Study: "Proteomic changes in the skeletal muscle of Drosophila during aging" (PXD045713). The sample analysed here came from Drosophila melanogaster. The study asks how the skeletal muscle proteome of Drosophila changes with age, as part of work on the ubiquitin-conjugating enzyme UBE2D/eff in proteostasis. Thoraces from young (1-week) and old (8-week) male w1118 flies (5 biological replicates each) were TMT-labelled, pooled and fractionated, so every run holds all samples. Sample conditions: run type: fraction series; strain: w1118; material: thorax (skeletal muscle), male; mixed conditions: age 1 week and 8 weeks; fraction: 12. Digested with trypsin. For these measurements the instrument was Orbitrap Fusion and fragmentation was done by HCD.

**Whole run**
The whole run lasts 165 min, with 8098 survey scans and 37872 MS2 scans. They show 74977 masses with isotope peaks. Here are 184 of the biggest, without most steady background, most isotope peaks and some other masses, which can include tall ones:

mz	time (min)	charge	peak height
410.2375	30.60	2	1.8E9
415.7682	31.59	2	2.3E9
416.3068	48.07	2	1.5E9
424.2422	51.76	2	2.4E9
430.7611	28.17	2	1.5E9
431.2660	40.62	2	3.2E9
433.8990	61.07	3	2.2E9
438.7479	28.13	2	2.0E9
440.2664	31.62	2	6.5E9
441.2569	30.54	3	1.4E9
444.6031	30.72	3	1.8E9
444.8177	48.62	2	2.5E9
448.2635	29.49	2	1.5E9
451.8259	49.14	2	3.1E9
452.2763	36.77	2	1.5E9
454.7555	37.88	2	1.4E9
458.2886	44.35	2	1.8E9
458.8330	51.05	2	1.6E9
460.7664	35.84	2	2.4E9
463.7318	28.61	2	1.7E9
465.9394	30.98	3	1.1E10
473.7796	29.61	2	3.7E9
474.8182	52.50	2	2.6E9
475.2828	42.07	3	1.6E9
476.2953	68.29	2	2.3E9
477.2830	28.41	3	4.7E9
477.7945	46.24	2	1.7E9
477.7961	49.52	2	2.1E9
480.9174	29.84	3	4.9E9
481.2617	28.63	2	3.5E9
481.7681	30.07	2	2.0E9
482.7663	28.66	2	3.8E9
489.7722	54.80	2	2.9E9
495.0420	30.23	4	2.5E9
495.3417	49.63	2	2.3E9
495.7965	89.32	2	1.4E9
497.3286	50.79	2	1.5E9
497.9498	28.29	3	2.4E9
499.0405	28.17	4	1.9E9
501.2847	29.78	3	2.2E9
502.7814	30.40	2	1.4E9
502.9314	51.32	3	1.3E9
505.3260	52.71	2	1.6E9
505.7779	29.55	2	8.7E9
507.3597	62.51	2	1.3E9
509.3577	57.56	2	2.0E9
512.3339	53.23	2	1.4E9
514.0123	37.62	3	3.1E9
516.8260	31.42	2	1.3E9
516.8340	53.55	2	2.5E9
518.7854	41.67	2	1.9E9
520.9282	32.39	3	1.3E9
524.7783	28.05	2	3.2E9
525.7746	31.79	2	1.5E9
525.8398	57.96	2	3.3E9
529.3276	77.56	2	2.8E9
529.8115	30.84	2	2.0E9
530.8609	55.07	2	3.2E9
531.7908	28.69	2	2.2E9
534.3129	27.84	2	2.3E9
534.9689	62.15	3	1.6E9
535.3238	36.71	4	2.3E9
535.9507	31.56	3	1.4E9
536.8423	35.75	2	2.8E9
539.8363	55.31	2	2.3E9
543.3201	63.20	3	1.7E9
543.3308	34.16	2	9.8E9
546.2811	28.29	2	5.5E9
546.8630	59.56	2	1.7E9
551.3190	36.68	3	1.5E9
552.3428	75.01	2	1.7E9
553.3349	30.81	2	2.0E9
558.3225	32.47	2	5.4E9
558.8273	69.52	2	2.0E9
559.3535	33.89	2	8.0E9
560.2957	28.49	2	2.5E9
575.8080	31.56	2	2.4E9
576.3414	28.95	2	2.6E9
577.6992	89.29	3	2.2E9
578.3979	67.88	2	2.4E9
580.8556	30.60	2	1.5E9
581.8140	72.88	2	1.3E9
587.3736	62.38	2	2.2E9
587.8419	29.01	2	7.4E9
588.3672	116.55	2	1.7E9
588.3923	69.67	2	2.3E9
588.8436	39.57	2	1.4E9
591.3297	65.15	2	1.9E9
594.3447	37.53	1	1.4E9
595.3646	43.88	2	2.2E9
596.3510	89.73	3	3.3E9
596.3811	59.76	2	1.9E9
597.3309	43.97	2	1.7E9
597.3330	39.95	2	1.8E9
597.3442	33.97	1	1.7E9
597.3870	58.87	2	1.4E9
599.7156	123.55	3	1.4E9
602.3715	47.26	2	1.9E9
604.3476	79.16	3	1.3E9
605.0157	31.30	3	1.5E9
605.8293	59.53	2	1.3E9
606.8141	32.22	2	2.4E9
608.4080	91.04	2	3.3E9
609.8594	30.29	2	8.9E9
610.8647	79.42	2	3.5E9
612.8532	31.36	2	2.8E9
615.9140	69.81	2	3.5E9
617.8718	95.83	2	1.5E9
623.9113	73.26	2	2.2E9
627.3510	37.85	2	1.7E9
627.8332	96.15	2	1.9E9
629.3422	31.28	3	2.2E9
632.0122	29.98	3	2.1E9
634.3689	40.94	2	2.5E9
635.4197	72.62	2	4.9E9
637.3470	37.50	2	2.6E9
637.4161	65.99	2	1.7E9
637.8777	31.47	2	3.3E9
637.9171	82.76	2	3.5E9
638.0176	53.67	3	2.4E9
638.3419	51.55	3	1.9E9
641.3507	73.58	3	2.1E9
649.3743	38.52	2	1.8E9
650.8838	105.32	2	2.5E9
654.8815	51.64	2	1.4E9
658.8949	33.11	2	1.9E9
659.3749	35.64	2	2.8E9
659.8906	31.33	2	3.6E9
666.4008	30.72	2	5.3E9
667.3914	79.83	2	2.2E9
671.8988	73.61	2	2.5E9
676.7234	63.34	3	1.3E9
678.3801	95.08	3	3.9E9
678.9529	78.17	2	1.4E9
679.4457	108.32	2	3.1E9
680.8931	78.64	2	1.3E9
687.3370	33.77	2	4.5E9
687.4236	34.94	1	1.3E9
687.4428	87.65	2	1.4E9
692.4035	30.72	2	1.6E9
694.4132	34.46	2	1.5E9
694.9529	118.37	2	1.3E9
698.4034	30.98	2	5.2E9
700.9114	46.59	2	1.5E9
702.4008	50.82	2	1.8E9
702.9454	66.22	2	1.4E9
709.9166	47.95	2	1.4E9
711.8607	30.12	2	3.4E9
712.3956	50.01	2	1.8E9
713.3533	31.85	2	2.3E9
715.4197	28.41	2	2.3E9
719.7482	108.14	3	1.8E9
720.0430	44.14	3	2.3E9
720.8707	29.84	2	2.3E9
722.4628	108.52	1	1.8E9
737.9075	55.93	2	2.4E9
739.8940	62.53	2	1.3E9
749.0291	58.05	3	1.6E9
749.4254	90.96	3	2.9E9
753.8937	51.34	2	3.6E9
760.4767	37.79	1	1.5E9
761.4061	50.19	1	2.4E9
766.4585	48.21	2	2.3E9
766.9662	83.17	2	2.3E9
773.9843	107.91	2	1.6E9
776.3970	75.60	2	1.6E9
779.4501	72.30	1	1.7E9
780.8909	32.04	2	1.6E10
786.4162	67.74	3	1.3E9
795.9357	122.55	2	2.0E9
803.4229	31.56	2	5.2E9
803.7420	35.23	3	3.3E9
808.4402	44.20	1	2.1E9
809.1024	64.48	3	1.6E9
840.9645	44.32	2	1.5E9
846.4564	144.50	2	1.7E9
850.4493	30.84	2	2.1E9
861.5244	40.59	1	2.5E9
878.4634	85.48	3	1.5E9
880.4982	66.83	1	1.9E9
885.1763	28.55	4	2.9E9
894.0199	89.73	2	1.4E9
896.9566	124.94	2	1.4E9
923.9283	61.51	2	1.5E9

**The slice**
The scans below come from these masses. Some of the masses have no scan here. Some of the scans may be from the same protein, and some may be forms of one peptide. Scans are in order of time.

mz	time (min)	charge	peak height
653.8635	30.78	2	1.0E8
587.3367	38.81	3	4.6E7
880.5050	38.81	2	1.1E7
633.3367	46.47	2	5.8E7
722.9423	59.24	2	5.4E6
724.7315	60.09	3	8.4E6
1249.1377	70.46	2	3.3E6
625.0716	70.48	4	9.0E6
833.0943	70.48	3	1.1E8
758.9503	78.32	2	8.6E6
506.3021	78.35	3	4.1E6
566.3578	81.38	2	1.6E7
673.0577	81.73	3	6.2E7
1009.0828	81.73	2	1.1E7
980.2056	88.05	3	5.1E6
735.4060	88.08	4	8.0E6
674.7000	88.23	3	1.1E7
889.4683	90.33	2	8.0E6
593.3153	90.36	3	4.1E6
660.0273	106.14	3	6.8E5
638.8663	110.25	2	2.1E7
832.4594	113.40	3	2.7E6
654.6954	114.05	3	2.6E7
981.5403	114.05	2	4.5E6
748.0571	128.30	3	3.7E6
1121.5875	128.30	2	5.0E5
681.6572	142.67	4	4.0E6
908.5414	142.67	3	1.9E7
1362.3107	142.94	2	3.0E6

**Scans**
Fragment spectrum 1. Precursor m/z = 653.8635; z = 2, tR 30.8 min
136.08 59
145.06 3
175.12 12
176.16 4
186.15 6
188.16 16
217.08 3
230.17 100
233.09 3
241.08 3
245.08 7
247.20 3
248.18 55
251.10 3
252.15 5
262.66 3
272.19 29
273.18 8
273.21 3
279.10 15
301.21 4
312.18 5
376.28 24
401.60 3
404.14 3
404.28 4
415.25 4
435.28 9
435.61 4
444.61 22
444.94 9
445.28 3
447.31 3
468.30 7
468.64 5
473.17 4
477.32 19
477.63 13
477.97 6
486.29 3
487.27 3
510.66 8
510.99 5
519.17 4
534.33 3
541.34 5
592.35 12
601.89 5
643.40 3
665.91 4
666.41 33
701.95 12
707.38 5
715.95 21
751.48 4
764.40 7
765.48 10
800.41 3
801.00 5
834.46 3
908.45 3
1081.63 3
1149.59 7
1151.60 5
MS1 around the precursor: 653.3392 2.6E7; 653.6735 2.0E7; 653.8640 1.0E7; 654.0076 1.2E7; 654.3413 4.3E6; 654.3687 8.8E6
Candidate: (tmt)-ANAANEMK(tmt) (confidence 90%)
Matched peaks:
230.17: cleaved tag
273.21: a1
301.21: b1
376.28: y1
415.25: b2
486.29: b3
800.41: b6

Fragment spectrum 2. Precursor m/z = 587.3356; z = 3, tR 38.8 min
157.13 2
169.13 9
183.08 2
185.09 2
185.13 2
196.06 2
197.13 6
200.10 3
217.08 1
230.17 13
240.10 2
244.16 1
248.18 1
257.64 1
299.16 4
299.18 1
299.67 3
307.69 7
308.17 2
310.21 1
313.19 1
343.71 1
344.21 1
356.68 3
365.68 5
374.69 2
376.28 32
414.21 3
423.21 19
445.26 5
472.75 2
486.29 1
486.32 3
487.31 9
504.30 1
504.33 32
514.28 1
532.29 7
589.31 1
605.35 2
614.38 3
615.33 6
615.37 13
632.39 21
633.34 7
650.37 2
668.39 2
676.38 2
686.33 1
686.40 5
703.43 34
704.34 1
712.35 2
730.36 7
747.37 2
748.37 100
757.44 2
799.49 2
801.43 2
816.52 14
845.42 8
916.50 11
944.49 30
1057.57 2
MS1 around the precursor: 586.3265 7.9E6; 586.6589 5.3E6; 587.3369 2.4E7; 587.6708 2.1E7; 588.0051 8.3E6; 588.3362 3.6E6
Candidate: (tmt)-GGTSTDPVIAQQK(tmt) (confidence 99%)
Matched peaks:
157.13: internal-IA-CO
169.13: internal-PV-CO
185.13: internal-IA
197.13: internal-PV
200.10: internal-AQ
217.08: internal-TD
230.17: cleaved tag
244.16: y2-NH3++
310.21: internal-PVI
313.19: internal-IAQ
343.71: y4-NH3++
344.21: b2
376.28: y1
445.26: b3
486.32: y2-H2O
487.31: y2-NH3
504.30: a4
504.33: y2
514.28: b4-H2O
532.29: b4
605.35: a5
614.38: y3-H2O
615.33: b5-H2O
615.37: y3-NH3
632.39: y3
633.34: b5
686.40: y4-NH3
703.43: y4
730.36: b6-H2O
748.37: b6
799.49: y5-NH3
816.52: y5
845.42: b7
916.50: a8
944.49: b8
1057.57: b9

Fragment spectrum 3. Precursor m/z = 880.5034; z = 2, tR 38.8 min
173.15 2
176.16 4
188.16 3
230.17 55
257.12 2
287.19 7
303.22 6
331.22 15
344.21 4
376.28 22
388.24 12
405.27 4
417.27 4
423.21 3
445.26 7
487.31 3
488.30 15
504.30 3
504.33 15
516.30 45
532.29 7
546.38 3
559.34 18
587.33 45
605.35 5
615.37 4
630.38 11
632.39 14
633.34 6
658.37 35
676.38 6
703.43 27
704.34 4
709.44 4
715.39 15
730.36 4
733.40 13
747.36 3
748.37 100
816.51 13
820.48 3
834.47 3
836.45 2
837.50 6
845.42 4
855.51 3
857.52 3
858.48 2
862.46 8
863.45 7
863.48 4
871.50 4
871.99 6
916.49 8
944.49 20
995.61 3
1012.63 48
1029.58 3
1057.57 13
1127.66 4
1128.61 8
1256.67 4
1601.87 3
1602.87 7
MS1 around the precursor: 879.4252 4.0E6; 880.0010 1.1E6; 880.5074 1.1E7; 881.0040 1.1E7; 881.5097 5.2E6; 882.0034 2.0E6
Same neutral mass as scan 2, in a different charge state and at about the same time. Shared peaks include that scan's b7, b8, b9, y1, y2, y3, y4 and y5.
Candidate: (tmt)-GGTSTDPVIAQQK(tmt) (confidence 99%)
Matched peaks:
230.17: cleaved tag
257.12: internal-QQ
287.19: b1
344.21: b2
376.28: y1
417.27: a3
445.26: b3
487.31: y2-NH3
504.30: a4
504.33: y2
532.29: b4
605.35: a5
615.37: y3-NH3
632.39: y3
633.34: b5
658.37: y10++
703.43: y4
730.36: b6-H2O
748.37: b6
816.51: y5
845.42: b7
871.50: parent-H2O++
871.99: parent-NH3++
916.49: a8
944.49: b8
995.61: y7-NH3
1012.63: y7
1029.58: a9
1057.57: b9
1127.66: y8
1128.61: b10
1256.67: b11

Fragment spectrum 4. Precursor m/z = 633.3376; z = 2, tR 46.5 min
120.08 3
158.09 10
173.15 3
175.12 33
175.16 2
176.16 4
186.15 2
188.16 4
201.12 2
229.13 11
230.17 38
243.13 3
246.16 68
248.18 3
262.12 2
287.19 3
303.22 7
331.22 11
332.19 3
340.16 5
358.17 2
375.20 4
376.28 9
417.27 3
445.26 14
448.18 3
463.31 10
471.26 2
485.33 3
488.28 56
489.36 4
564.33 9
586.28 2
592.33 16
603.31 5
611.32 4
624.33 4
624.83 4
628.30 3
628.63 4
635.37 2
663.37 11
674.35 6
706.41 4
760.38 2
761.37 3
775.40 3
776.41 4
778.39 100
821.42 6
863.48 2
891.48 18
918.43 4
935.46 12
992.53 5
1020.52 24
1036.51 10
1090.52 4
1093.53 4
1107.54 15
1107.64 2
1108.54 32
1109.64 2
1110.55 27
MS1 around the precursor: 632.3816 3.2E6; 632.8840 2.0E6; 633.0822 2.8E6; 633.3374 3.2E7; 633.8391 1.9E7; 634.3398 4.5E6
Candidate: (tmt)-TNFADIEAR (confidence 99%)
Matched peaks:
120.08: immonium F
158.09: y1-NH3
175.12: y1
229.13: y2-NH3
230.17: cleaved tag
243.13: internal-IE
246.16: y2
262.12: internal-NF
303.22: a1
331.22: b1
358.17: y3-NH3
375.20: y3
417.27: a2
445.26: b2
448.18: internal-NFAD
471.26: y4-NH3
488.28: y4
564.33: a3
586.28: y5-NH3
592.33: b3
603.31: y5
624.33: parent-H2O++
624.83: parent-NH3++
635.37: a4
663.37: b4
674.35: y6
760.38: b5-H2O
761.37: b5-NH3
778.39: b5
821.42: y7
863.48: a6
891.48: b6
918.43: y8-NH3
935.46: y8
992.53: a7
1020.52: b7

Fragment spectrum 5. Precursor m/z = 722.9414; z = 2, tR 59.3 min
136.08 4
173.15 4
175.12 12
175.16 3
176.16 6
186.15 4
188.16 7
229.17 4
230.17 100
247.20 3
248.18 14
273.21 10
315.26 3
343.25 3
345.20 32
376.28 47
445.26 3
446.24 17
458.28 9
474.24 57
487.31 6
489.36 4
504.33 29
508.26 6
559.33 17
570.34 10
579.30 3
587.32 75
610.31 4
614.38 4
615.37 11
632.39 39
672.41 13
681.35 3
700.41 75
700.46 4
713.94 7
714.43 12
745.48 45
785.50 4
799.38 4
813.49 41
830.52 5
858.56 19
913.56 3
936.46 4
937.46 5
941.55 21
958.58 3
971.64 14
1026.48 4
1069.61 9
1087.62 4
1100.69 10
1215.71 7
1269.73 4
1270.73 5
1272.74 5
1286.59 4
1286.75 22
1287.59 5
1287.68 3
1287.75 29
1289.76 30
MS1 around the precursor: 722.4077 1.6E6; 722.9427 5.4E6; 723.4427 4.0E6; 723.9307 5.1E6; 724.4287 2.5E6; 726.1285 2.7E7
Candidate: (tmt)-DELIIQQK(tmt) (confidence 99%)
Matched peaks:
230.17: cleaved tag
345.20: b1
376.28: y1
446.24: a2
474.24: b2
487.31: y2-NH3
504.33: y2
559.33: a3
587.32: b3
614.38: y3-H2O
615.37: y3-NH3
632.39: y3
672.41: a4
700.41: b4
713.94: parent-H2O++
714.43: parent-NH3++
745.48: y4
785.50: a5
813.49: b5
858.56: y5
913.56: a6
941.55: b6
971.64: y6
1069.61: b7
1100.69: y7

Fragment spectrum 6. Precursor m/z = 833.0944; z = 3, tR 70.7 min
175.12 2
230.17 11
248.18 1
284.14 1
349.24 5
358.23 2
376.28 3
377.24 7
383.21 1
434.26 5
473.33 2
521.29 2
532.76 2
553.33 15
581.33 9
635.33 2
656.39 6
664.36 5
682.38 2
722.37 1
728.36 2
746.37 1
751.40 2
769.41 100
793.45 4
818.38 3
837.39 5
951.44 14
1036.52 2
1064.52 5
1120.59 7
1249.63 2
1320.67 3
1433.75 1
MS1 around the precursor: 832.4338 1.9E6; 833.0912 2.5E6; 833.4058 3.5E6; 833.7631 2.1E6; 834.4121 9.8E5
Candidate: (tmt)-QYNSDNIIAEPTEHPWVVR (confidence 99%)
Matched peaks:
175.12: y1
230.17: cleaved tag
358.23: b1
383.21: internal-PWV
521.29: b2
635.33: b3
656.39: y5
722.37: b4
793.45: y6
837.39: b5
951.44: b6
1036.52: a7
1064.52: b7
1120.59: y9
1249.63: y10
1320.67: y11
1433.75: y12

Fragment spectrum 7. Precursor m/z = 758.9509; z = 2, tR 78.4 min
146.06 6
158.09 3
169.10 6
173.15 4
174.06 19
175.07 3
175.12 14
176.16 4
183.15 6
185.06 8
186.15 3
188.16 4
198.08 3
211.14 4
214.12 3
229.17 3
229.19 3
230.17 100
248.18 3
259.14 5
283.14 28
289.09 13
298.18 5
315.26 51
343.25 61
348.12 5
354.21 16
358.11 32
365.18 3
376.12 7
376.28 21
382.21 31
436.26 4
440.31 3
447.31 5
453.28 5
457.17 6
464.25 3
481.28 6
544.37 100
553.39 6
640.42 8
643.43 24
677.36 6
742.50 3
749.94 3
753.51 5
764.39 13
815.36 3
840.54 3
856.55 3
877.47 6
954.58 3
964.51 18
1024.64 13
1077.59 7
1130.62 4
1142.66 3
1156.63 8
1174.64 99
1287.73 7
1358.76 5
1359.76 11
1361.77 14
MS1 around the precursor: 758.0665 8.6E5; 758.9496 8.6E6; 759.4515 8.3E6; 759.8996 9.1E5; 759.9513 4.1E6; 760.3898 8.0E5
Candidate: (tmt)-LPLSLSGGSTVTR (confidence 99%)
Matched peaks:
158.09: y1-NH3
175.12: y1
230.17: cleaved tag
259.14: y2-NH3
298.18: internal-PLS
315.26: a1
343.25: b1
440.31: b2
553.39: b3
640.42: b4
677.36: y7
749.94: parent-H2O++
753.51: b5
764.39: y8
840.54: b6
877.47: y9
954.58: b8
964.51: y10
1077.59: y11
1142.66: b10
1156.63: y12-H2O
1174.64: y12

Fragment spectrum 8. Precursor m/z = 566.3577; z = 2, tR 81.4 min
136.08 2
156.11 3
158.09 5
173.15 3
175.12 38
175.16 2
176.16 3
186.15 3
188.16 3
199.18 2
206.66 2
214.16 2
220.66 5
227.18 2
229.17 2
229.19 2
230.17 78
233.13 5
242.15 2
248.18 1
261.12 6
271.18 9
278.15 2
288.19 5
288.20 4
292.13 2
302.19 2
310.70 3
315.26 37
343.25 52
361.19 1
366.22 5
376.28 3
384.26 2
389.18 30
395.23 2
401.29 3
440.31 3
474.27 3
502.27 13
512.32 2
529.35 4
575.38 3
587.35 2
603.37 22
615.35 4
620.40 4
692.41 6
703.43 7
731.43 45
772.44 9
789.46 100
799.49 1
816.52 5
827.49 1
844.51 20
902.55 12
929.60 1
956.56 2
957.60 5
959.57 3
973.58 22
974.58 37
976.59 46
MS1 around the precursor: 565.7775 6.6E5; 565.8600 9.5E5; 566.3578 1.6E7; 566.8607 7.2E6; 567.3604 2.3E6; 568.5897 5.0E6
Candidate: (tmt)-LPYQILR (confidence 99%)
Matched peaks:
136.08: immonium Y
158.09: y1-NH3
175.12: y1
199.18: internal-IL-CO
214.16: internal-QI-CO
227.18: internal-IL
230.17: cleaved tag
233.13: internal-PY-CO
242.15: internal-QI
261.12: internal-PY
271.18: y2-NH3
288.20: y2
292.13: internal-YQ
315.26: a1
343.25: b1
384.26: y3-NH3
389.18: internal-PYQ
395.23: y6++
401.29: y3
440.31: b2
502.27: internal-PYQI
512.32: y4-NH3
529.35: y4
575.38: a3
603.37: b3
615.35: internal-PYQIL
692.41: y5
703.43: a4
731.43: b4
772.44: y6-NH3
789.46: y6
816.52: a5
827.49: b5-NH3
844.51: b5
929.60: a6
957.60: b6

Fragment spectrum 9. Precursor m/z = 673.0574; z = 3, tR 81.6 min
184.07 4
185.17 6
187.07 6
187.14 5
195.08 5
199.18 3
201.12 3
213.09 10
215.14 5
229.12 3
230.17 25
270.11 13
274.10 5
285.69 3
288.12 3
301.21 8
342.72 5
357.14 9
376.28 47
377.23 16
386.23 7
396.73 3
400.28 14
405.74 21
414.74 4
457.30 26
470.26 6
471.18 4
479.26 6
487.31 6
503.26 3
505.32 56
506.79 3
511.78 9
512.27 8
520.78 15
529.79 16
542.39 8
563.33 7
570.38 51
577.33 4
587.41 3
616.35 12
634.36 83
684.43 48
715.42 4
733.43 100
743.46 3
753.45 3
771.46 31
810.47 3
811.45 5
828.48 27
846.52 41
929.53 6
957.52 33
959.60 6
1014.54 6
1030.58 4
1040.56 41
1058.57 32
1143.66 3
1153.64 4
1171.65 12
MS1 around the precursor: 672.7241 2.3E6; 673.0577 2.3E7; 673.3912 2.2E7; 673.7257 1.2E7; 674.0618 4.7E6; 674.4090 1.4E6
Candidate: (tmt)-AVGINSGETLIVEEK(tmt) (confidence 99%)
Matched peaks:
187.07: internal-GE
187.14: internal-TL-CO
201.12: internal-VE-CO
215.14: internal-TL
229.12: internal-VE
230.17: cleaved tag
270.11: internal-GET-H2O
274.10: internal-SGE
288.12: internal-GET
301.21: b1
376.28: y1
400.28: b2
457.30: b3
487.31: y2-H2O
505.32: y2
542.39: a4
570.38: b4
616.35: y3-H2O
634.36: y3
684.43: b5
715.42: y4-H2O
733.43: y4
743.46: a6
753.45: b6-H2O
771.46: b6
810.47: b7-H2O
811.45: b7-NH3
828.48: b7
846.52: y5
929.53: a8
957.52: b8
959.60: y6
1030.58: a9
1040.56: b9-H2O
1058.57: b9
1143.66: a10
1153.64: b10-H2O
1171.65: b10

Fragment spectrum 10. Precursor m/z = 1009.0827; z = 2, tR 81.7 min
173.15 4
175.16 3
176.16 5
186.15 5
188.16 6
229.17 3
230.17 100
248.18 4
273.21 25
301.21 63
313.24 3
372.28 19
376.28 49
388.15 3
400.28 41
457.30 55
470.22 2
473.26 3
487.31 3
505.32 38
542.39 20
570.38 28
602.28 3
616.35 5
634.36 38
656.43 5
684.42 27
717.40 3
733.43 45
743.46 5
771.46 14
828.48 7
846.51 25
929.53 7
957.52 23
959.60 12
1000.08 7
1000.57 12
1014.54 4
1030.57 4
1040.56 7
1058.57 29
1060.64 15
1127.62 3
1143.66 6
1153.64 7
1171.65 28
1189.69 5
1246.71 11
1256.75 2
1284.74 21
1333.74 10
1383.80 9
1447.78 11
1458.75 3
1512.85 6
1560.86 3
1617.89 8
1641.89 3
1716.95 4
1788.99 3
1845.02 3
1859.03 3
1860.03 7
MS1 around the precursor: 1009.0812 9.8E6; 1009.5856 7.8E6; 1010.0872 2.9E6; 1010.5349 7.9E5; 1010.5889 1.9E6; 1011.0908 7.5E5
The same neutral mass as scan 9, at another charge and at about the same time. The peaks in common include scan 9's b9, b10, y1, y2, y3, y4, y5 and y6.
Candidate: (tmt)-AVGINSGETLIVEEK(tmt) (confidence 99%)
Matched peaks:
230.17: cleaved tag
273.21: a1
301.21: b1
372.28: a2
376.28: y1
388.15: internal-NSGE
400.28: b2
457.30: b3
487.31: y2-H2O
505.32: y2
542.39: a4
570.38: b4
616.35: y3-H2O
634.36: y3
656.43: a5
684.42: b5
733.43: y4
743.46: a6
771.46: b6
828.48: b7
846.51: y5
929.53: a8
957.52: b8
959.60: y6
1000.08: parent-H2O++
1000.57: parent-NH3++
1030.57: a9
1040.56: b9-H2O
1058.57: b9
1060.64: y7
1143.66: a10
1153.64: b10-H2O
1171.65: b10
1189.69: y8
1246.71: y9
1256.75: a11
1284.74: b11
1333.74: y10
1383.80: b12
1447.78: y11
1512.85: b13
1560.86: y12
1617.89: y13
1641.89: b14
1716.95: y14

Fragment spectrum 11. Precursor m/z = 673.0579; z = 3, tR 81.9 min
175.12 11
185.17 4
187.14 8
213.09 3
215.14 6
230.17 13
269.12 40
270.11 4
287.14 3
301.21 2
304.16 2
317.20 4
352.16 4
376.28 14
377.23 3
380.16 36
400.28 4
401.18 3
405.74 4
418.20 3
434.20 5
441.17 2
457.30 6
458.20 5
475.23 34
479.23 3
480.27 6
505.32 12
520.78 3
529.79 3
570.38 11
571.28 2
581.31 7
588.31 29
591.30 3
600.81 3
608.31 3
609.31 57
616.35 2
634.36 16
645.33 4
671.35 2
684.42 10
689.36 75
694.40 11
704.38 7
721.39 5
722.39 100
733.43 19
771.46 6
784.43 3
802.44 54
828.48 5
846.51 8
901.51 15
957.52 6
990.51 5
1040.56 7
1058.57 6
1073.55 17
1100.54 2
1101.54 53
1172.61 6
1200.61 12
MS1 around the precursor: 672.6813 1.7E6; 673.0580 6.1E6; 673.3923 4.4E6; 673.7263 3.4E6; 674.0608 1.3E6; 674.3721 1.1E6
The same neutral mass as scan 10, in a different charge state and at about the same time. The peaks in common include that scan's b7, b8, b9, y1, y2, y3, y4 and y5.
Candidate: (tmt)-AVGINSGETLIVEEK(tmt) (confidence 99%)
Matched peaks:
230.17: cleaved tag
301.21: b1
376.28: y1
400.28: b2
457.30: b3
505.32: y2
570.38: b4
616.35: y3-H2O
634.36: y3
684.42: b5
733.43: y4
771.46: b6
828.48: b7
846.51: y5
957.52: b8
1040.56: b9-H2O
1058.57: b9

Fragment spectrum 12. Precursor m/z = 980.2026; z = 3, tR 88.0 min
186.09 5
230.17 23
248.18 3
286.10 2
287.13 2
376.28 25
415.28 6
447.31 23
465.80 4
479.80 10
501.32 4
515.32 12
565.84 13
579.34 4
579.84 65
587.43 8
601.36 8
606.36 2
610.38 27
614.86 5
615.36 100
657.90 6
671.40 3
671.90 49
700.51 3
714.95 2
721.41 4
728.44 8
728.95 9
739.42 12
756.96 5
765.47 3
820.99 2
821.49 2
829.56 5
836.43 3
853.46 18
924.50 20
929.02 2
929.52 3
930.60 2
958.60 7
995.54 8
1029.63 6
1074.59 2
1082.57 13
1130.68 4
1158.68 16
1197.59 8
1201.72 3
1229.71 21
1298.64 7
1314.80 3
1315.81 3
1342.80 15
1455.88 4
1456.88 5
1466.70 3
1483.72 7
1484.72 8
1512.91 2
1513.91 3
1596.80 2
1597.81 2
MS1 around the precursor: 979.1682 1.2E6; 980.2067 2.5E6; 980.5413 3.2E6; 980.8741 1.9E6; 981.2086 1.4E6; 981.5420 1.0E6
Candidate: (tmt)-K(tmt)IEEAEALIGQTDSAANEYAK(tmt) (confidence 99%)
Matched peaks:
186.09: internal-GQ
230.17: cleaved tag
287.13: internal-GQT
376.28: y1
415.28: b3++
447.31: y2
479.80: b4++
515.32: b5++
579.84: b6++
587.43: b1
606.36: b7-H2O++
610.38: y3
615.36: b7++
671.90: b8++
700.51: b2
721.41: y4-H2O
728.44: b9++
728.95: b9++ isotope
739.42: y4
756.96: b10++
820.99: b11++
821.49: b11++ isotope
829.56: b3
836.43: y5-NH3
853.46: y5
924.50: y6
929.02: b13++
929.52: b13++ isotope
930.60: a4
958.60: b4
995.54: y7
1029.63: b5
1082.57: y8
1130.68: a6
1158.68: b6
1197.59: y9
1201.72: a7
1229.71: b7
1298.64: y10
1314.80: a8
1315.81: a8 isotope
1342.80: b8
1455.88: b9
1456.88: b9 isotope
1466.70: y12-NH3
1483.72: y12
1484.72: y12 isotope
1512.91: b10
1513.91: b10 isotope
1596.80: y13
1597.81: y13 isotope

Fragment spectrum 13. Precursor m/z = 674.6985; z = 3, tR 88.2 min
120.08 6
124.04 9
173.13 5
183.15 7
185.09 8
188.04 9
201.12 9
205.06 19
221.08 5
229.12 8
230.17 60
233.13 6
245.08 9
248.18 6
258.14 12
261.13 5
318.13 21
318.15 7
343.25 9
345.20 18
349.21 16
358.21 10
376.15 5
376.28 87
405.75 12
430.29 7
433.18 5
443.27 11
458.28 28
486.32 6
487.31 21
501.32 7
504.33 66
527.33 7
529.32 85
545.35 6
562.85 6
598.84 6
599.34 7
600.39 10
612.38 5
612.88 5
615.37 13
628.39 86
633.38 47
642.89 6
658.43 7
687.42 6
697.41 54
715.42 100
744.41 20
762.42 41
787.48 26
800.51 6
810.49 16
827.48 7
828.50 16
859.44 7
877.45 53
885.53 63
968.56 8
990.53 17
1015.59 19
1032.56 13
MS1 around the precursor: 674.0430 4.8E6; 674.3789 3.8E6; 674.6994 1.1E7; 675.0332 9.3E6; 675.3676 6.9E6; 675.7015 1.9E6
Candidate: (tmt)-DLAVSLGM(ox)LDEEQK(tmt) (confidence 99%)
Matched peaks:
173.13: internal-SL-CO
201.12: internal-SL
205.06: internal-GM(ox)
229.12: internal-LD
230.17: cleaved tag
233.13: internal-M(ox)L-CO
245.08: internal-DE
258.14: internal-AVS
261.13: internal-M(ox)L
318.15: internal-LGM(ox)
345.20: b1
376.15: internal-M(ox)LD
376.28: y1
430.29: a2
433.18: internal-GM(ox)LD
458.28: b2
486.32: y2-H2O
487.31: y2-NH3
501.32: a3
504.33: y2
529.32: b3
600.39: a4
615.37: y3-H2O
628.39: b4
633.38: y3
687.42: a5
697.41: b5-H2O
715.42: b5
744.41: y4-H2O
762.42: y4
800.51: a6
810.49: b6-H2O
828.50: b6
859.44: y5-H2O
877.45: y5
885.53: b7
968.56: b8-CH4SO
990.53: y6
1032.56: b8

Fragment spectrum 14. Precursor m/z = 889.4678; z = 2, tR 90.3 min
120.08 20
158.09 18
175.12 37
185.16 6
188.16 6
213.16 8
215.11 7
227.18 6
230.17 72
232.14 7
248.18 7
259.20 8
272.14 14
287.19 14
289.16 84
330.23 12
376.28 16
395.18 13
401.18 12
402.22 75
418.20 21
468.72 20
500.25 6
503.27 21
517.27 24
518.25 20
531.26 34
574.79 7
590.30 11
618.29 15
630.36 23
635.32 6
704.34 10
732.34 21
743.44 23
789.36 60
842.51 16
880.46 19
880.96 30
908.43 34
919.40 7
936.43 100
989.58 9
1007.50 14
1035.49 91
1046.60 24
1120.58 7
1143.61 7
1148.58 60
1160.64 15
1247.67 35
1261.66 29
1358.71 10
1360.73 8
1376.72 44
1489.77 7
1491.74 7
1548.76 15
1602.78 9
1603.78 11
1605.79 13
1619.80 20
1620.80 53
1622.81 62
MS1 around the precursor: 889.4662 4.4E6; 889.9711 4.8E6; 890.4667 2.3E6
Candidate: (tmt)-GDESNGFVLLVEGGR (confidence 99%)
Matched peaks:
120.08: immonium F
158.09: y1-NH3
175.12: y1
185.16: internal-VL-CO
213.16: internal-VL
215.11: y2-NH3
227.18: internal-LL
230.17: cleaved tag
232.14: y2
259.20: a1
272.14: y3-NH3
287.19: b1
289.16: y3
401.18: y4-NH3
402.22: b2
418.20: y4
500.25: y5-NH3
503.27: a3
517.27: y5
531.26: b3
590.30: a4
618.29: b4
630.36: y6
704.34: a5
732.34: b5
743.44: y7
789.36: b6
842.51: y8
880.46: parent-H2O++
880.96: parent-NH3++
908.43: a7
919.40: b7-NH3
936.43: b7
989.58: y9
1007.50: a8
1035.49: b8
1046.60: y10
1120.58: a9
1143.61: y11-NH3
1148.58: b9
1160.64: y11
1247.67: y12
1261.66: b10
1358.71: y13-H2O
1360.73: b11
1376.72: y13
1489.77: b12
1491.74: y14

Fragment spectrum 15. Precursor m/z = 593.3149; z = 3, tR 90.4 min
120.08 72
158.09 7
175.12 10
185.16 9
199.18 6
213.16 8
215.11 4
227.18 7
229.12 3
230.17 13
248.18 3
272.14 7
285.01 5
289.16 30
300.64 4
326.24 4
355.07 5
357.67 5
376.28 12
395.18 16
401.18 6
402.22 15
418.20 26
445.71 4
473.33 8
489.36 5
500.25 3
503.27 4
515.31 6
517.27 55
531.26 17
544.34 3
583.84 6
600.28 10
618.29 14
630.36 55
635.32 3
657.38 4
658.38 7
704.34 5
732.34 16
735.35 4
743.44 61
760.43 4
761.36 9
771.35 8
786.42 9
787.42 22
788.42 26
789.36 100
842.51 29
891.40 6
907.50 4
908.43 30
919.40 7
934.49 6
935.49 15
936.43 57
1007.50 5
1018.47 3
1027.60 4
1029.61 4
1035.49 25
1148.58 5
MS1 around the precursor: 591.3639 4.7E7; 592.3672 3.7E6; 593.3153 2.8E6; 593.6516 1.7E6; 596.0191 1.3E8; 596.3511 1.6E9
Same neutral mass as scan 14, at another charge and at about the same time. The peaks in common include that scan's b9, y1, y3, y4, y5, y6, y7 and y8.
Candidate: (tmt)-GDESNGFVLLVEGGR (confidence 99%)
Matched peaks:
120.08: immonium F
158.09: y1-NH3
175.12: y1
185.16: internal-VL-CO
199.18: internal-LL-CO
213.16: internal-VL
215.11: y2-NH3
227.18: internal-LL
229.12: internal-VE
230.17: cleaved tag
272.14: y3-NH3
289.16: y3
326.24: internal-VLL
401.18: y4-NH3
402.22: b2
418.20: y4
500.25: y5-NH3
503.27: a3
517.27: y5
531.26: b3
600.28: b4-H2O
618.29: b4
630.36: y6
704.34: a5
732.34: b5
743.44: y7
761.36: a6
771.35: b6-H2O
789.36: b6
842.51: y8
908.43: a7
919.40: b7-NH3
936.43: b7
1007.50: a8
1018.47: b8-NH3
1035.49: b8
1148.58: b9

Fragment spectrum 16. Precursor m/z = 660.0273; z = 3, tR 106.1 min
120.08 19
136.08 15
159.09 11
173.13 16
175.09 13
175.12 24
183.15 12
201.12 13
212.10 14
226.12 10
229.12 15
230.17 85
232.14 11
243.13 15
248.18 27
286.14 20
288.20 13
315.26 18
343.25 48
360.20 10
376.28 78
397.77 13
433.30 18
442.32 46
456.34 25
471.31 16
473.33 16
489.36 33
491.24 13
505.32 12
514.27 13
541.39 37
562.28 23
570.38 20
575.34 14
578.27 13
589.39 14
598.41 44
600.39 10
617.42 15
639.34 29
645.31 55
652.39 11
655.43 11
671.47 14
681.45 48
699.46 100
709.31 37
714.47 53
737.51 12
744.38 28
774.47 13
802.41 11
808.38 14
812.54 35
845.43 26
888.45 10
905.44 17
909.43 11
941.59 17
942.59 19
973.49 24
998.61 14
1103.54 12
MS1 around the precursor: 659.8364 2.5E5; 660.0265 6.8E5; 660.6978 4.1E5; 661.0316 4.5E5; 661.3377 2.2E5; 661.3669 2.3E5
Candidate: (tmt)-LVVGTLEGATVM(ox)AMQGR (confidence 85%); (tmt)-LVVGTLEGATVMAM(ox)QGR (confidence 15%)
The doubt is over which residue is modified.
Matched peaks, assuming the first:
175.12: y1
230.17: cleaved tag
232.14: y2
315.26: a1
343.25: b1
360.20: y3
442.32: b2
491.24: y4
541.39: b3
562.28: y5
598.41: b4
645.31: y6-CH4SO
671.47: a5
681.45: b5-H2O
699.46: b5
709.31: y6
744.38: y7-CH4SO
808.38: y7
812.54: b6
845.43: y8-CH4SO
909.43: y8
941.59: b7
942.59: b7 isotope
973.49: y10-CH4SO
998.61: b8

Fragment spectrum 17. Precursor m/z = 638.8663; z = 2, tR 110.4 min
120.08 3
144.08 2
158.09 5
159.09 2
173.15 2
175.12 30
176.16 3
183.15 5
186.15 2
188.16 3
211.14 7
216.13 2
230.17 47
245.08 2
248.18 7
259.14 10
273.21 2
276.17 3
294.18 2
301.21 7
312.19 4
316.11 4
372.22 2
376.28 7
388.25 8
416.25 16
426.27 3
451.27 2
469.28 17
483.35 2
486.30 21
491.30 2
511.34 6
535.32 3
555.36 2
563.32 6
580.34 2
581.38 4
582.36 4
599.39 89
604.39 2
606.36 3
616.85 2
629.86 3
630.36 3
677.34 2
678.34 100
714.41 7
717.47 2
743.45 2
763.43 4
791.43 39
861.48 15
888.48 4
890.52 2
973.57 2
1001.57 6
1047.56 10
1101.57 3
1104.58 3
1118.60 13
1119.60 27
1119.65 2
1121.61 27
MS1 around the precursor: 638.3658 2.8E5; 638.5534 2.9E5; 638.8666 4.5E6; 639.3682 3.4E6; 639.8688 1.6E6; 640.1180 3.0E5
Candidate: (tmt)-WFDIPLTR (confidence 99%)
Matched peaks:
120.08: immonium F
158.09: y1-NH3
159.09: immonium W
175.12: y1
183.15: internal-IP-CO
211.14: internal-IP
230.17: cleaved tag
259.14: y2-NH3
276.17: y2
294.18: internal-PLT-H2O
312.19: internal-PLT
372.22: y3-NH3
388.25: a1
416.25: b1
469.28: y4-NH3
486.30: y4
535.32: a2
563.32: b2
581.38: y5-H2O
582.36: y5-NH3
599.39: y5
629.86: parent-H2O++
630.36: parent-H2O++ isotope
678.34: b3
714.41: y6
763.43: a4
791.43: b4
861.48: y7
888.48: b5
973.57: a6
1001.57: b6

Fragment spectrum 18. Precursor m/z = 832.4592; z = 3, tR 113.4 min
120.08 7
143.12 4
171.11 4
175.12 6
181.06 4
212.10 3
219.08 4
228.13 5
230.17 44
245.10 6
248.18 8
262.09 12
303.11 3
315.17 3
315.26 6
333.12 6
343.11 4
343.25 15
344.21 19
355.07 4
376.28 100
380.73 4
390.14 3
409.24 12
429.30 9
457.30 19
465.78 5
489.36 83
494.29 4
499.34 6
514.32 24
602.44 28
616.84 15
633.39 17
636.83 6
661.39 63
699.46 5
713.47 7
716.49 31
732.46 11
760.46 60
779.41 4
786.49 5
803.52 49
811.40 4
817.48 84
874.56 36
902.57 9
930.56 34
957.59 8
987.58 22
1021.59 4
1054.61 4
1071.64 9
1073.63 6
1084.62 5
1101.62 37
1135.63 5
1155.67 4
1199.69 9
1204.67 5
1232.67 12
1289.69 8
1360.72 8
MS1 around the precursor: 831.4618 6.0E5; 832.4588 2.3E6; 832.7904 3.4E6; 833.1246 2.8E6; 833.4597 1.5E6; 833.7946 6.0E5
Candidate: (tmt)-NIGFVGLGNMGANM(ox)ASNLIK(tmt) (confidence 99%)
Matched peaks:
120.08: immonium F
143.12: internal-IG-CO
171.11: internal-IG
219.08: internal-M(ox)A
228.13: internal-NL
230.17: cleaved tag
262.09: internal-NM(ox)
303.11: internal-GNM
315.17: internal-SNL
333.12: internal-ANM(ox)
344.21: b1
376.28: y1
390.14: internal-GANM(ox)
429.30: a2
457.30: b2
489.36: y2
514.32: b3
602.44: y3
633.39: a4
661.39: b4
699.46: y4-NH3
716.49: y4
732.46: a5
760.46: b5
786.49: y5-NH3
803.52: y5
817.48: b6
874.56: y6
902.57: a7
930.56: b7
957.59: y7-CH4SO
987.58: b8
1021.59: y7
1071.64: y8-CH4SO
1073.63: a9
1101.62: b9
1135.63: y8
1199.69: y10-CH4SO
1204.67: a10
1232.67: b10
1289.69: b11
1360.72: b12

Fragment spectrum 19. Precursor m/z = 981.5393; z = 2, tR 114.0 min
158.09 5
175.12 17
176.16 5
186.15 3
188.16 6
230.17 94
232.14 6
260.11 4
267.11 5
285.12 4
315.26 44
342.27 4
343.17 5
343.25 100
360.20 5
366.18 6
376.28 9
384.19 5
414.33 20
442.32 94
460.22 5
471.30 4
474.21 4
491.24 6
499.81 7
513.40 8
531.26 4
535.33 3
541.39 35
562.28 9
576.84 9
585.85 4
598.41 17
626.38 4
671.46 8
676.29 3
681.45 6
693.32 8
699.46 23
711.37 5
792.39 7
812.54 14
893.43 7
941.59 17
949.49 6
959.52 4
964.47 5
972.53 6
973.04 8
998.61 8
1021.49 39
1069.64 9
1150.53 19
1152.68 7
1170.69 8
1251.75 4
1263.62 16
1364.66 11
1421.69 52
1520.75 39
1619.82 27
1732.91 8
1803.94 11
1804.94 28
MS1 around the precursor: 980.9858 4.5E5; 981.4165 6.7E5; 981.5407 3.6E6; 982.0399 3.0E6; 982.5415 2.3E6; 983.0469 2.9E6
Relative to scan 16, the neutral mass is about 16.00 Da lighter. Recurring here: scan 16's b6, b7, b8, y1, y2, y3, y4 and y5. Shifted by that mass: scan 16's y6 to 693.32, y7 to 792.39, y8 to 893.43.
Candidate: (tmt)-LVVGTLEGATVMAMQGR (confidence 99%)
Matched peaks:
158.09: y1-NH3
175.12: y1
230.17: cleaved tag
232.14: y2
260.11: internal-MQ
315.26: a1
343.17: y3-NH3
343.25: b1
360.20: y3
414.33: a2
442.32: b2
474.21: y4-NH3
491.24: y4
513.40: a3
541.39: b3
562.28: y5
598.41: b4
671.46: a5
676.29: y6-NH3
681.45: b5-H2O
693.32: y6
699.46: b5
792.39: y7
812.54: b6
893.43: y8
941.59: b7
964.47: y9
972.53: parent-H2O++
973.04: parent-H2O++ isotope
998.61: b8
1021.49: y10
1069.64: b9
1150.53: y11
1152.68: b10-H2O
1170.69: b10
1251.75: b11-H2O
1263.62: y12
1364.66: y13
1421.69: y14
1520.75: y15
1619.82: y16

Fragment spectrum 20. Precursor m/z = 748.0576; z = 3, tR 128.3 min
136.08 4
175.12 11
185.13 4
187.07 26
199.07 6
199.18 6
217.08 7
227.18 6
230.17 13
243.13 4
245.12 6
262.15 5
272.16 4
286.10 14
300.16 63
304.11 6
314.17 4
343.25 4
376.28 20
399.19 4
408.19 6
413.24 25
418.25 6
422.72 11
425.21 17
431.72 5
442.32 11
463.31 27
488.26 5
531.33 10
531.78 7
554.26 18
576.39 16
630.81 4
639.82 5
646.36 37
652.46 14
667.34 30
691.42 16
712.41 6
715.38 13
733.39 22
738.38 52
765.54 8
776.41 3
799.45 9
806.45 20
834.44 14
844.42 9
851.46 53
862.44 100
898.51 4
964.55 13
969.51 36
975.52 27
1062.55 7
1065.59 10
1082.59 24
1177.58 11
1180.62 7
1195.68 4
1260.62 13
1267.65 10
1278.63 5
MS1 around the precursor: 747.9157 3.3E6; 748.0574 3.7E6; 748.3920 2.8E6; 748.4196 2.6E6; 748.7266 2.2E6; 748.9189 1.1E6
Candidate: (tmt)-STLDSELSDTLLAIEYSR (confidence 99%)
Matched peaks:
136.08: immonium Y
175.12: y1
185.13: internal-LA
199.07: internal-SE-H2O
199.18: internal-LL-CO
217.08: internal-SE
227.18: internal-LL
230.17: cleaved tag
243.13: internal-EL
245.12: y2-NH3
262.15: y2
286.10: internal-SDT-H2O
304.11: internal-SDT
314.17: internal-AIE
408.19: y3-NH3
418.25: b2
425.21: y3
531.33: b3
554.26: y4
646.36: b4
667.34: y5
715.38: b5-H2O
733.39: b5
738.38: y6
834.44: y7-NH3
844.42: b6-H2O
851.46: y7
862.44: b6
964.55: y8
975.52: b7
1062.55: b8
1065.59: y9
1177.58: b9
1180.62: y10
1260.62: b10-H2O
1267.65: y11
1278.63: b10

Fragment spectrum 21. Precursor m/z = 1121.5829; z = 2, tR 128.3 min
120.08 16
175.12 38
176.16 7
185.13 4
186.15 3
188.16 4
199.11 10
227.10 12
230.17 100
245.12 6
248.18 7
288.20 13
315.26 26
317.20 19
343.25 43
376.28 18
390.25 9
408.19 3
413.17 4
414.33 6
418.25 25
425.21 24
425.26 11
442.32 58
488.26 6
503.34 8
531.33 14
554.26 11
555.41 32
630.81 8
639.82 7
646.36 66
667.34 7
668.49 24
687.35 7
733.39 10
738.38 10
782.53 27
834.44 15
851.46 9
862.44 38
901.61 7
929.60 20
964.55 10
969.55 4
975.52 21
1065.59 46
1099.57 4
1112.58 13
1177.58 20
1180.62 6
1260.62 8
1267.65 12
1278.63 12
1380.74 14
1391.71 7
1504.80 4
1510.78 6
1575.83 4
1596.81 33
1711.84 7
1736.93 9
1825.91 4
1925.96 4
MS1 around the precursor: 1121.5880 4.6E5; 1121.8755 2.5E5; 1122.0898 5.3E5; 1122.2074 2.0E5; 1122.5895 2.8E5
Same neutral mass as scan 20, in a different charge state and at about the same time. Recurring here: scan 20's y4, y5, y6, y7, y8, y9, y10 and y11.
Candidate: (tmt)-STLDSELSDTLLAIEYSR (confidence 99%)
Matched peaks:
175.12: y1
185.13: internal-LA
230.17: cleaved tag
245.12: y2-NH3
317.20: b1
390.25: a2
408.19: y3-NH3
418.25: b2
425.21: y3
503.34: a3
531.33: b3
554.26: y4
646.36: b4
667.34: y5
733.39: b5
738.38: y6
834.44: y7-NH3
851.46: y7
862.44: b6
964.55: y8
975.52: b7
1065.59: y9
1112.58: parent-H2O++
1177.58: b9
1180.62: y10
1260.62: b10-H2O
1267.65: y11
1278.63: b10
1380.74: y12
1391.71: b11
1504.80: b12
1575.83: b13
1596.81: y14
1711.84: y15
1925.96: y17

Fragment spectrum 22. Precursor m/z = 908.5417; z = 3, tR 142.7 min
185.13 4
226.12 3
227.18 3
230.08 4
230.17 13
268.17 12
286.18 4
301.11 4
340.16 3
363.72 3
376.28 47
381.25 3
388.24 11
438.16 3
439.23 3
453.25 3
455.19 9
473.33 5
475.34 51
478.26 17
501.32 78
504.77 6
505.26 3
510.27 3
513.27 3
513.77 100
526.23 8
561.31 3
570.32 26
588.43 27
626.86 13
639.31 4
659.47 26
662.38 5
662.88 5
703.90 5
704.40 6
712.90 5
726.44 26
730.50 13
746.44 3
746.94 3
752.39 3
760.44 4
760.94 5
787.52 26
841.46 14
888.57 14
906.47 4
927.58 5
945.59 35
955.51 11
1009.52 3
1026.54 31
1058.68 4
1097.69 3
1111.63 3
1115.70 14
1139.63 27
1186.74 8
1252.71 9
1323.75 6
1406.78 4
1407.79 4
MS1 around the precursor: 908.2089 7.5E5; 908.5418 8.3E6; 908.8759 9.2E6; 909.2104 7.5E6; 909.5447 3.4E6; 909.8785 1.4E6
Candidate: (tmt)-SALPQDNALLATLAGLGTGAAIVK(tmt) (confidence 99%)
Matched peaks:
185.13: internal-AL
226.12: internal-PQ
227.18: internal-LL
230.08: internal-DN
230.17: cleaved tag
268.17: internal-LAT-H2O
286.18: internal-LAT
301.11: internal-DNA
376.28: y1
388.24: b2
455.19: internal-PQDN
473.33: a3
475.34: y2
501.32: b3
526.23: internal-PQDNA
588.43: y3
639.31: internal-PQDNAL
659.47: y4
726.44: b5
730.50: y5
787.52: y6
841.46: b6
888.57: y7
927.58: y8-H2O
945.59: y8
955.51: b7
1009.52: b8-NH3
1026.54: b8
1058.68: y9
1097.69: y10-H2O
1111.63: a9
1115.70: y10
1139.63: b9
1186.74: y11
1252.71: b10
1323.75: b11
1406.78: b12-H2O
1407.79: b12-H2O isotope

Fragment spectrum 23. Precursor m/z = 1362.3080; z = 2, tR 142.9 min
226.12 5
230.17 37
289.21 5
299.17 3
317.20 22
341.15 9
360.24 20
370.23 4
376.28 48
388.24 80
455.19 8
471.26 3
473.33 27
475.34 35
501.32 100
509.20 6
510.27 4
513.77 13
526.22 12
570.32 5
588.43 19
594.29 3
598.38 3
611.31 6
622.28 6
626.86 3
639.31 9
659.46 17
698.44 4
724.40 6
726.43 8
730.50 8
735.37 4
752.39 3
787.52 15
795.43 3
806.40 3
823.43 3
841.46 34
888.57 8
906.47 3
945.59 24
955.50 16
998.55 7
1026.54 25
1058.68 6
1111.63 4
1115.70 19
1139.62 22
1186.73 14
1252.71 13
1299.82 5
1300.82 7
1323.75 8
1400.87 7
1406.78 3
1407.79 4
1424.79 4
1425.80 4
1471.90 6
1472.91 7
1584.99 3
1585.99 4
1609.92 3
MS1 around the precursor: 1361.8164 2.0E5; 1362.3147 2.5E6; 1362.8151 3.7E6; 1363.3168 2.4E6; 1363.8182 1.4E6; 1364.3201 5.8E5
Same neutral mass as scan 22, at another charge and at about the same time. Shared peaks include that scan's y4, y5, y6, y7, y8, y9, y10 and y11.
Candidate: (tmt)-SALPQDNALLATLAGLGTGAAIVK(tmt) (confidence 99%)
Matched peaks:
226.12: internal-PQ
230.17: cleaved tag
289.21: a1
299.17: internal-NAL
317.20: b1
341.15: internal-PQD
360.24: a2
370.23: b2-H2O
376.28: y1
388.24: b2
455.19: internal-PQDN
473.33: a3
475.34: y2
501.32: b3
526.22: internal-PQDNA
588.43: y3
598.38: b4
639.31: internal-PQDNAL
659.46: y4
698.44: a5
726.43: b5
730.50: y5
787.52: y6
841.46: b6
888.57: y7
945.59: y8
955.50: b7
998.55: a8
1026.54: b8
1058.68: y9
1111.63: a9
1115.70: y10
1139.62: b9
1186.73: y11
1252.71: b10
1299.82: y12
1300.82: y12 isotope
1323.75: b11
1400.87: y13
1406.78: b12-H2O
1407.79: b12-H2O isotope
1424.79: b12
1425.80: b12 isotope
1471.90: y14
1472.91: y14 isotope
1584.99: y15
1585.99: y15 isotope

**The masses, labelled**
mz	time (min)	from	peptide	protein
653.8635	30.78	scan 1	(tmt)-ANAANEMK(tmt)	ArfGAP3
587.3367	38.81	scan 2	(tmt)-GGTSTDPVIAQQK(tmt)	ArfGAP3
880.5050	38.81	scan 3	(tmt)-GGTSTDPVIAQQK(tmt)	ArfGAP3
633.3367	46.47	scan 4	(tmt)-TNFADIEAR	ArfGAP3
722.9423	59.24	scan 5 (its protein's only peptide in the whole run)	(tmt)-DELIIQQK(tmt)	CG4968 (rests on one peptide)
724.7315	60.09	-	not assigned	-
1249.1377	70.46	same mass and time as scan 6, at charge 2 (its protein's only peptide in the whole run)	(tmt)-QYNSDNIIAEPTEHPWVVR	TA01584p (A9UNE3) (rests on one peptide)
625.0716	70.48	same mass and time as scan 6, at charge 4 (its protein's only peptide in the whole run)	(tmt)-QYNSDNIIAEPTEHPWVVR	TA01584p (A9UNE3) (rests on one peptide)
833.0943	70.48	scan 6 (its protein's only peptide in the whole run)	(tmt)-QYNSDNIIAEPTEHPWVVR	TA01584p (A9UNE3) (rests on one peptide)
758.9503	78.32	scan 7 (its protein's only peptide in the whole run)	(tmt)-LPLSLSGGSTVTR	kuk-RB (rests on one peptide)
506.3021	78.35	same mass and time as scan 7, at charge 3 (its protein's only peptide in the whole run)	(tmt)-LPLSLSGGSTVTR	kuk-RB (rests on one peptide)
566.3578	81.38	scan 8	(tmt)-LPYQILR	poe
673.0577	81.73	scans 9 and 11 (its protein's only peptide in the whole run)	(tmt)-AVGINSGETLIVEEK(tmt)	Yod1 (rests on one peptide)
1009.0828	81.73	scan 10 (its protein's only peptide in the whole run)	(tmt)-AVGINSGETLIVEEK(tmt)	Yod1 (rests on one peptide)
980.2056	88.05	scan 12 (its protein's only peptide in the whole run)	(tmt)-K(tmt)IEEAEALIGQTDSAANEYAK(tmt)	gammaSnap2 (rests on one peptide)
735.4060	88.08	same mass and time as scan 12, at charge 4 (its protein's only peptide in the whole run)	(tmt)-K(tmt)IEEAEALIGQTDSAANEYAK(tmt)	gammaSnap2 (rests on one peptide)
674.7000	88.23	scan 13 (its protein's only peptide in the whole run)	(tmt)-DLAVSLGM(ox)LDEEQK(tmt)	Prx6c (rests on one peptide)
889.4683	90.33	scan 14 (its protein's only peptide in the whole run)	(tmt)-GDESNGFVLLVEGGR	Alp4 (rests on one peptide)
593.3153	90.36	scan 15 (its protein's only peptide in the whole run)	(tmt)-GDESNGFVLLVEGGR	Alp4 (rests on one peptide)
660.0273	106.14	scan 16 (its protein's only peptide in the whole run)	(tmt)-LVVGTLEGATVM(ox)AMQGR (site uncertain)	Purine nucleoside phosphorylase (M9PE19) (rests on one peptide)
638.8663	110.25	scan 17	(tmt)-WFDIPLTR	poe
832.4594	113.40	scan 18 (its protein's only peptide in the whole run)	(tmt)-NIGFVGLGNMGANM(ox)ASNLIK(tmt)	Hibadh (rests on one peptide)
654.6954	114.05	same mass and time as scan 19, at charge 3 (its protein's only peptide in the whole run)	(tmt)-LVVGTLEGATVMAMQGR	Purine nucleoside phosphorylase (M9PE19) (rests on one peptide)
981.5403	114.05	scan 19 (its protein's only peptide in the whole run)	(tmt)-LVVGTLEGATVMAMQGR	Purine nucleoside phosphorylase (M9PE19) (rests on one peptide)
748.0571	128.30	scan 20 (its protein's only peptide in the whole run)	(tmt)-STLDSELSDTLLAIEYSR	Ctu2 (rests on one peptide)
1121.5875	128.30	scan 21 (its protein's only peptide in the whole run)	(tmt)-STLDSELSDTLLAIEYSR	Ctu2 (rests on one peptide)
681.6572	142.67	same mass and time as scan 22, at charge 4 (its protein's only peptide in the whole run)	(tmt)-SALPQDNALLATLAGLGTGAAIVK(tmt)	GEO09659p1 (Q6NP72) (rests on one peptide)
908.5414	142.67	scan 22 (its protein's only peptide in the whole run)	(tmt)-SALPQDNALLATLAGLGTGAAIVK(tmt)	GEO09659p1 (Q6NP72) (rests on one peptide)
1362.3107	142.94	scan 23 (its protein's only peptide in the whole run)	(tmt)-SALPQDNALLATLAGLGTGAAIVK(tmt)	GEO09659p1 (Q6NP72) (rests on one peptide)

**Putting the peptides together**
- Scans 1, 2, 3 and 4: 3 peptides of ADP-ribosylation factor GTPase activating protein 3, isoform H (ArfGAP3, A8JNX0). These scans cover residues 240-256 and 440-452 of its 553 residues.
- Scans 8 and 17: 2 peptides of Protein purity of essence (poe, Q9VLT5). These scans cover residues 2537-2544 and 3319-3325 of its 5322 residues.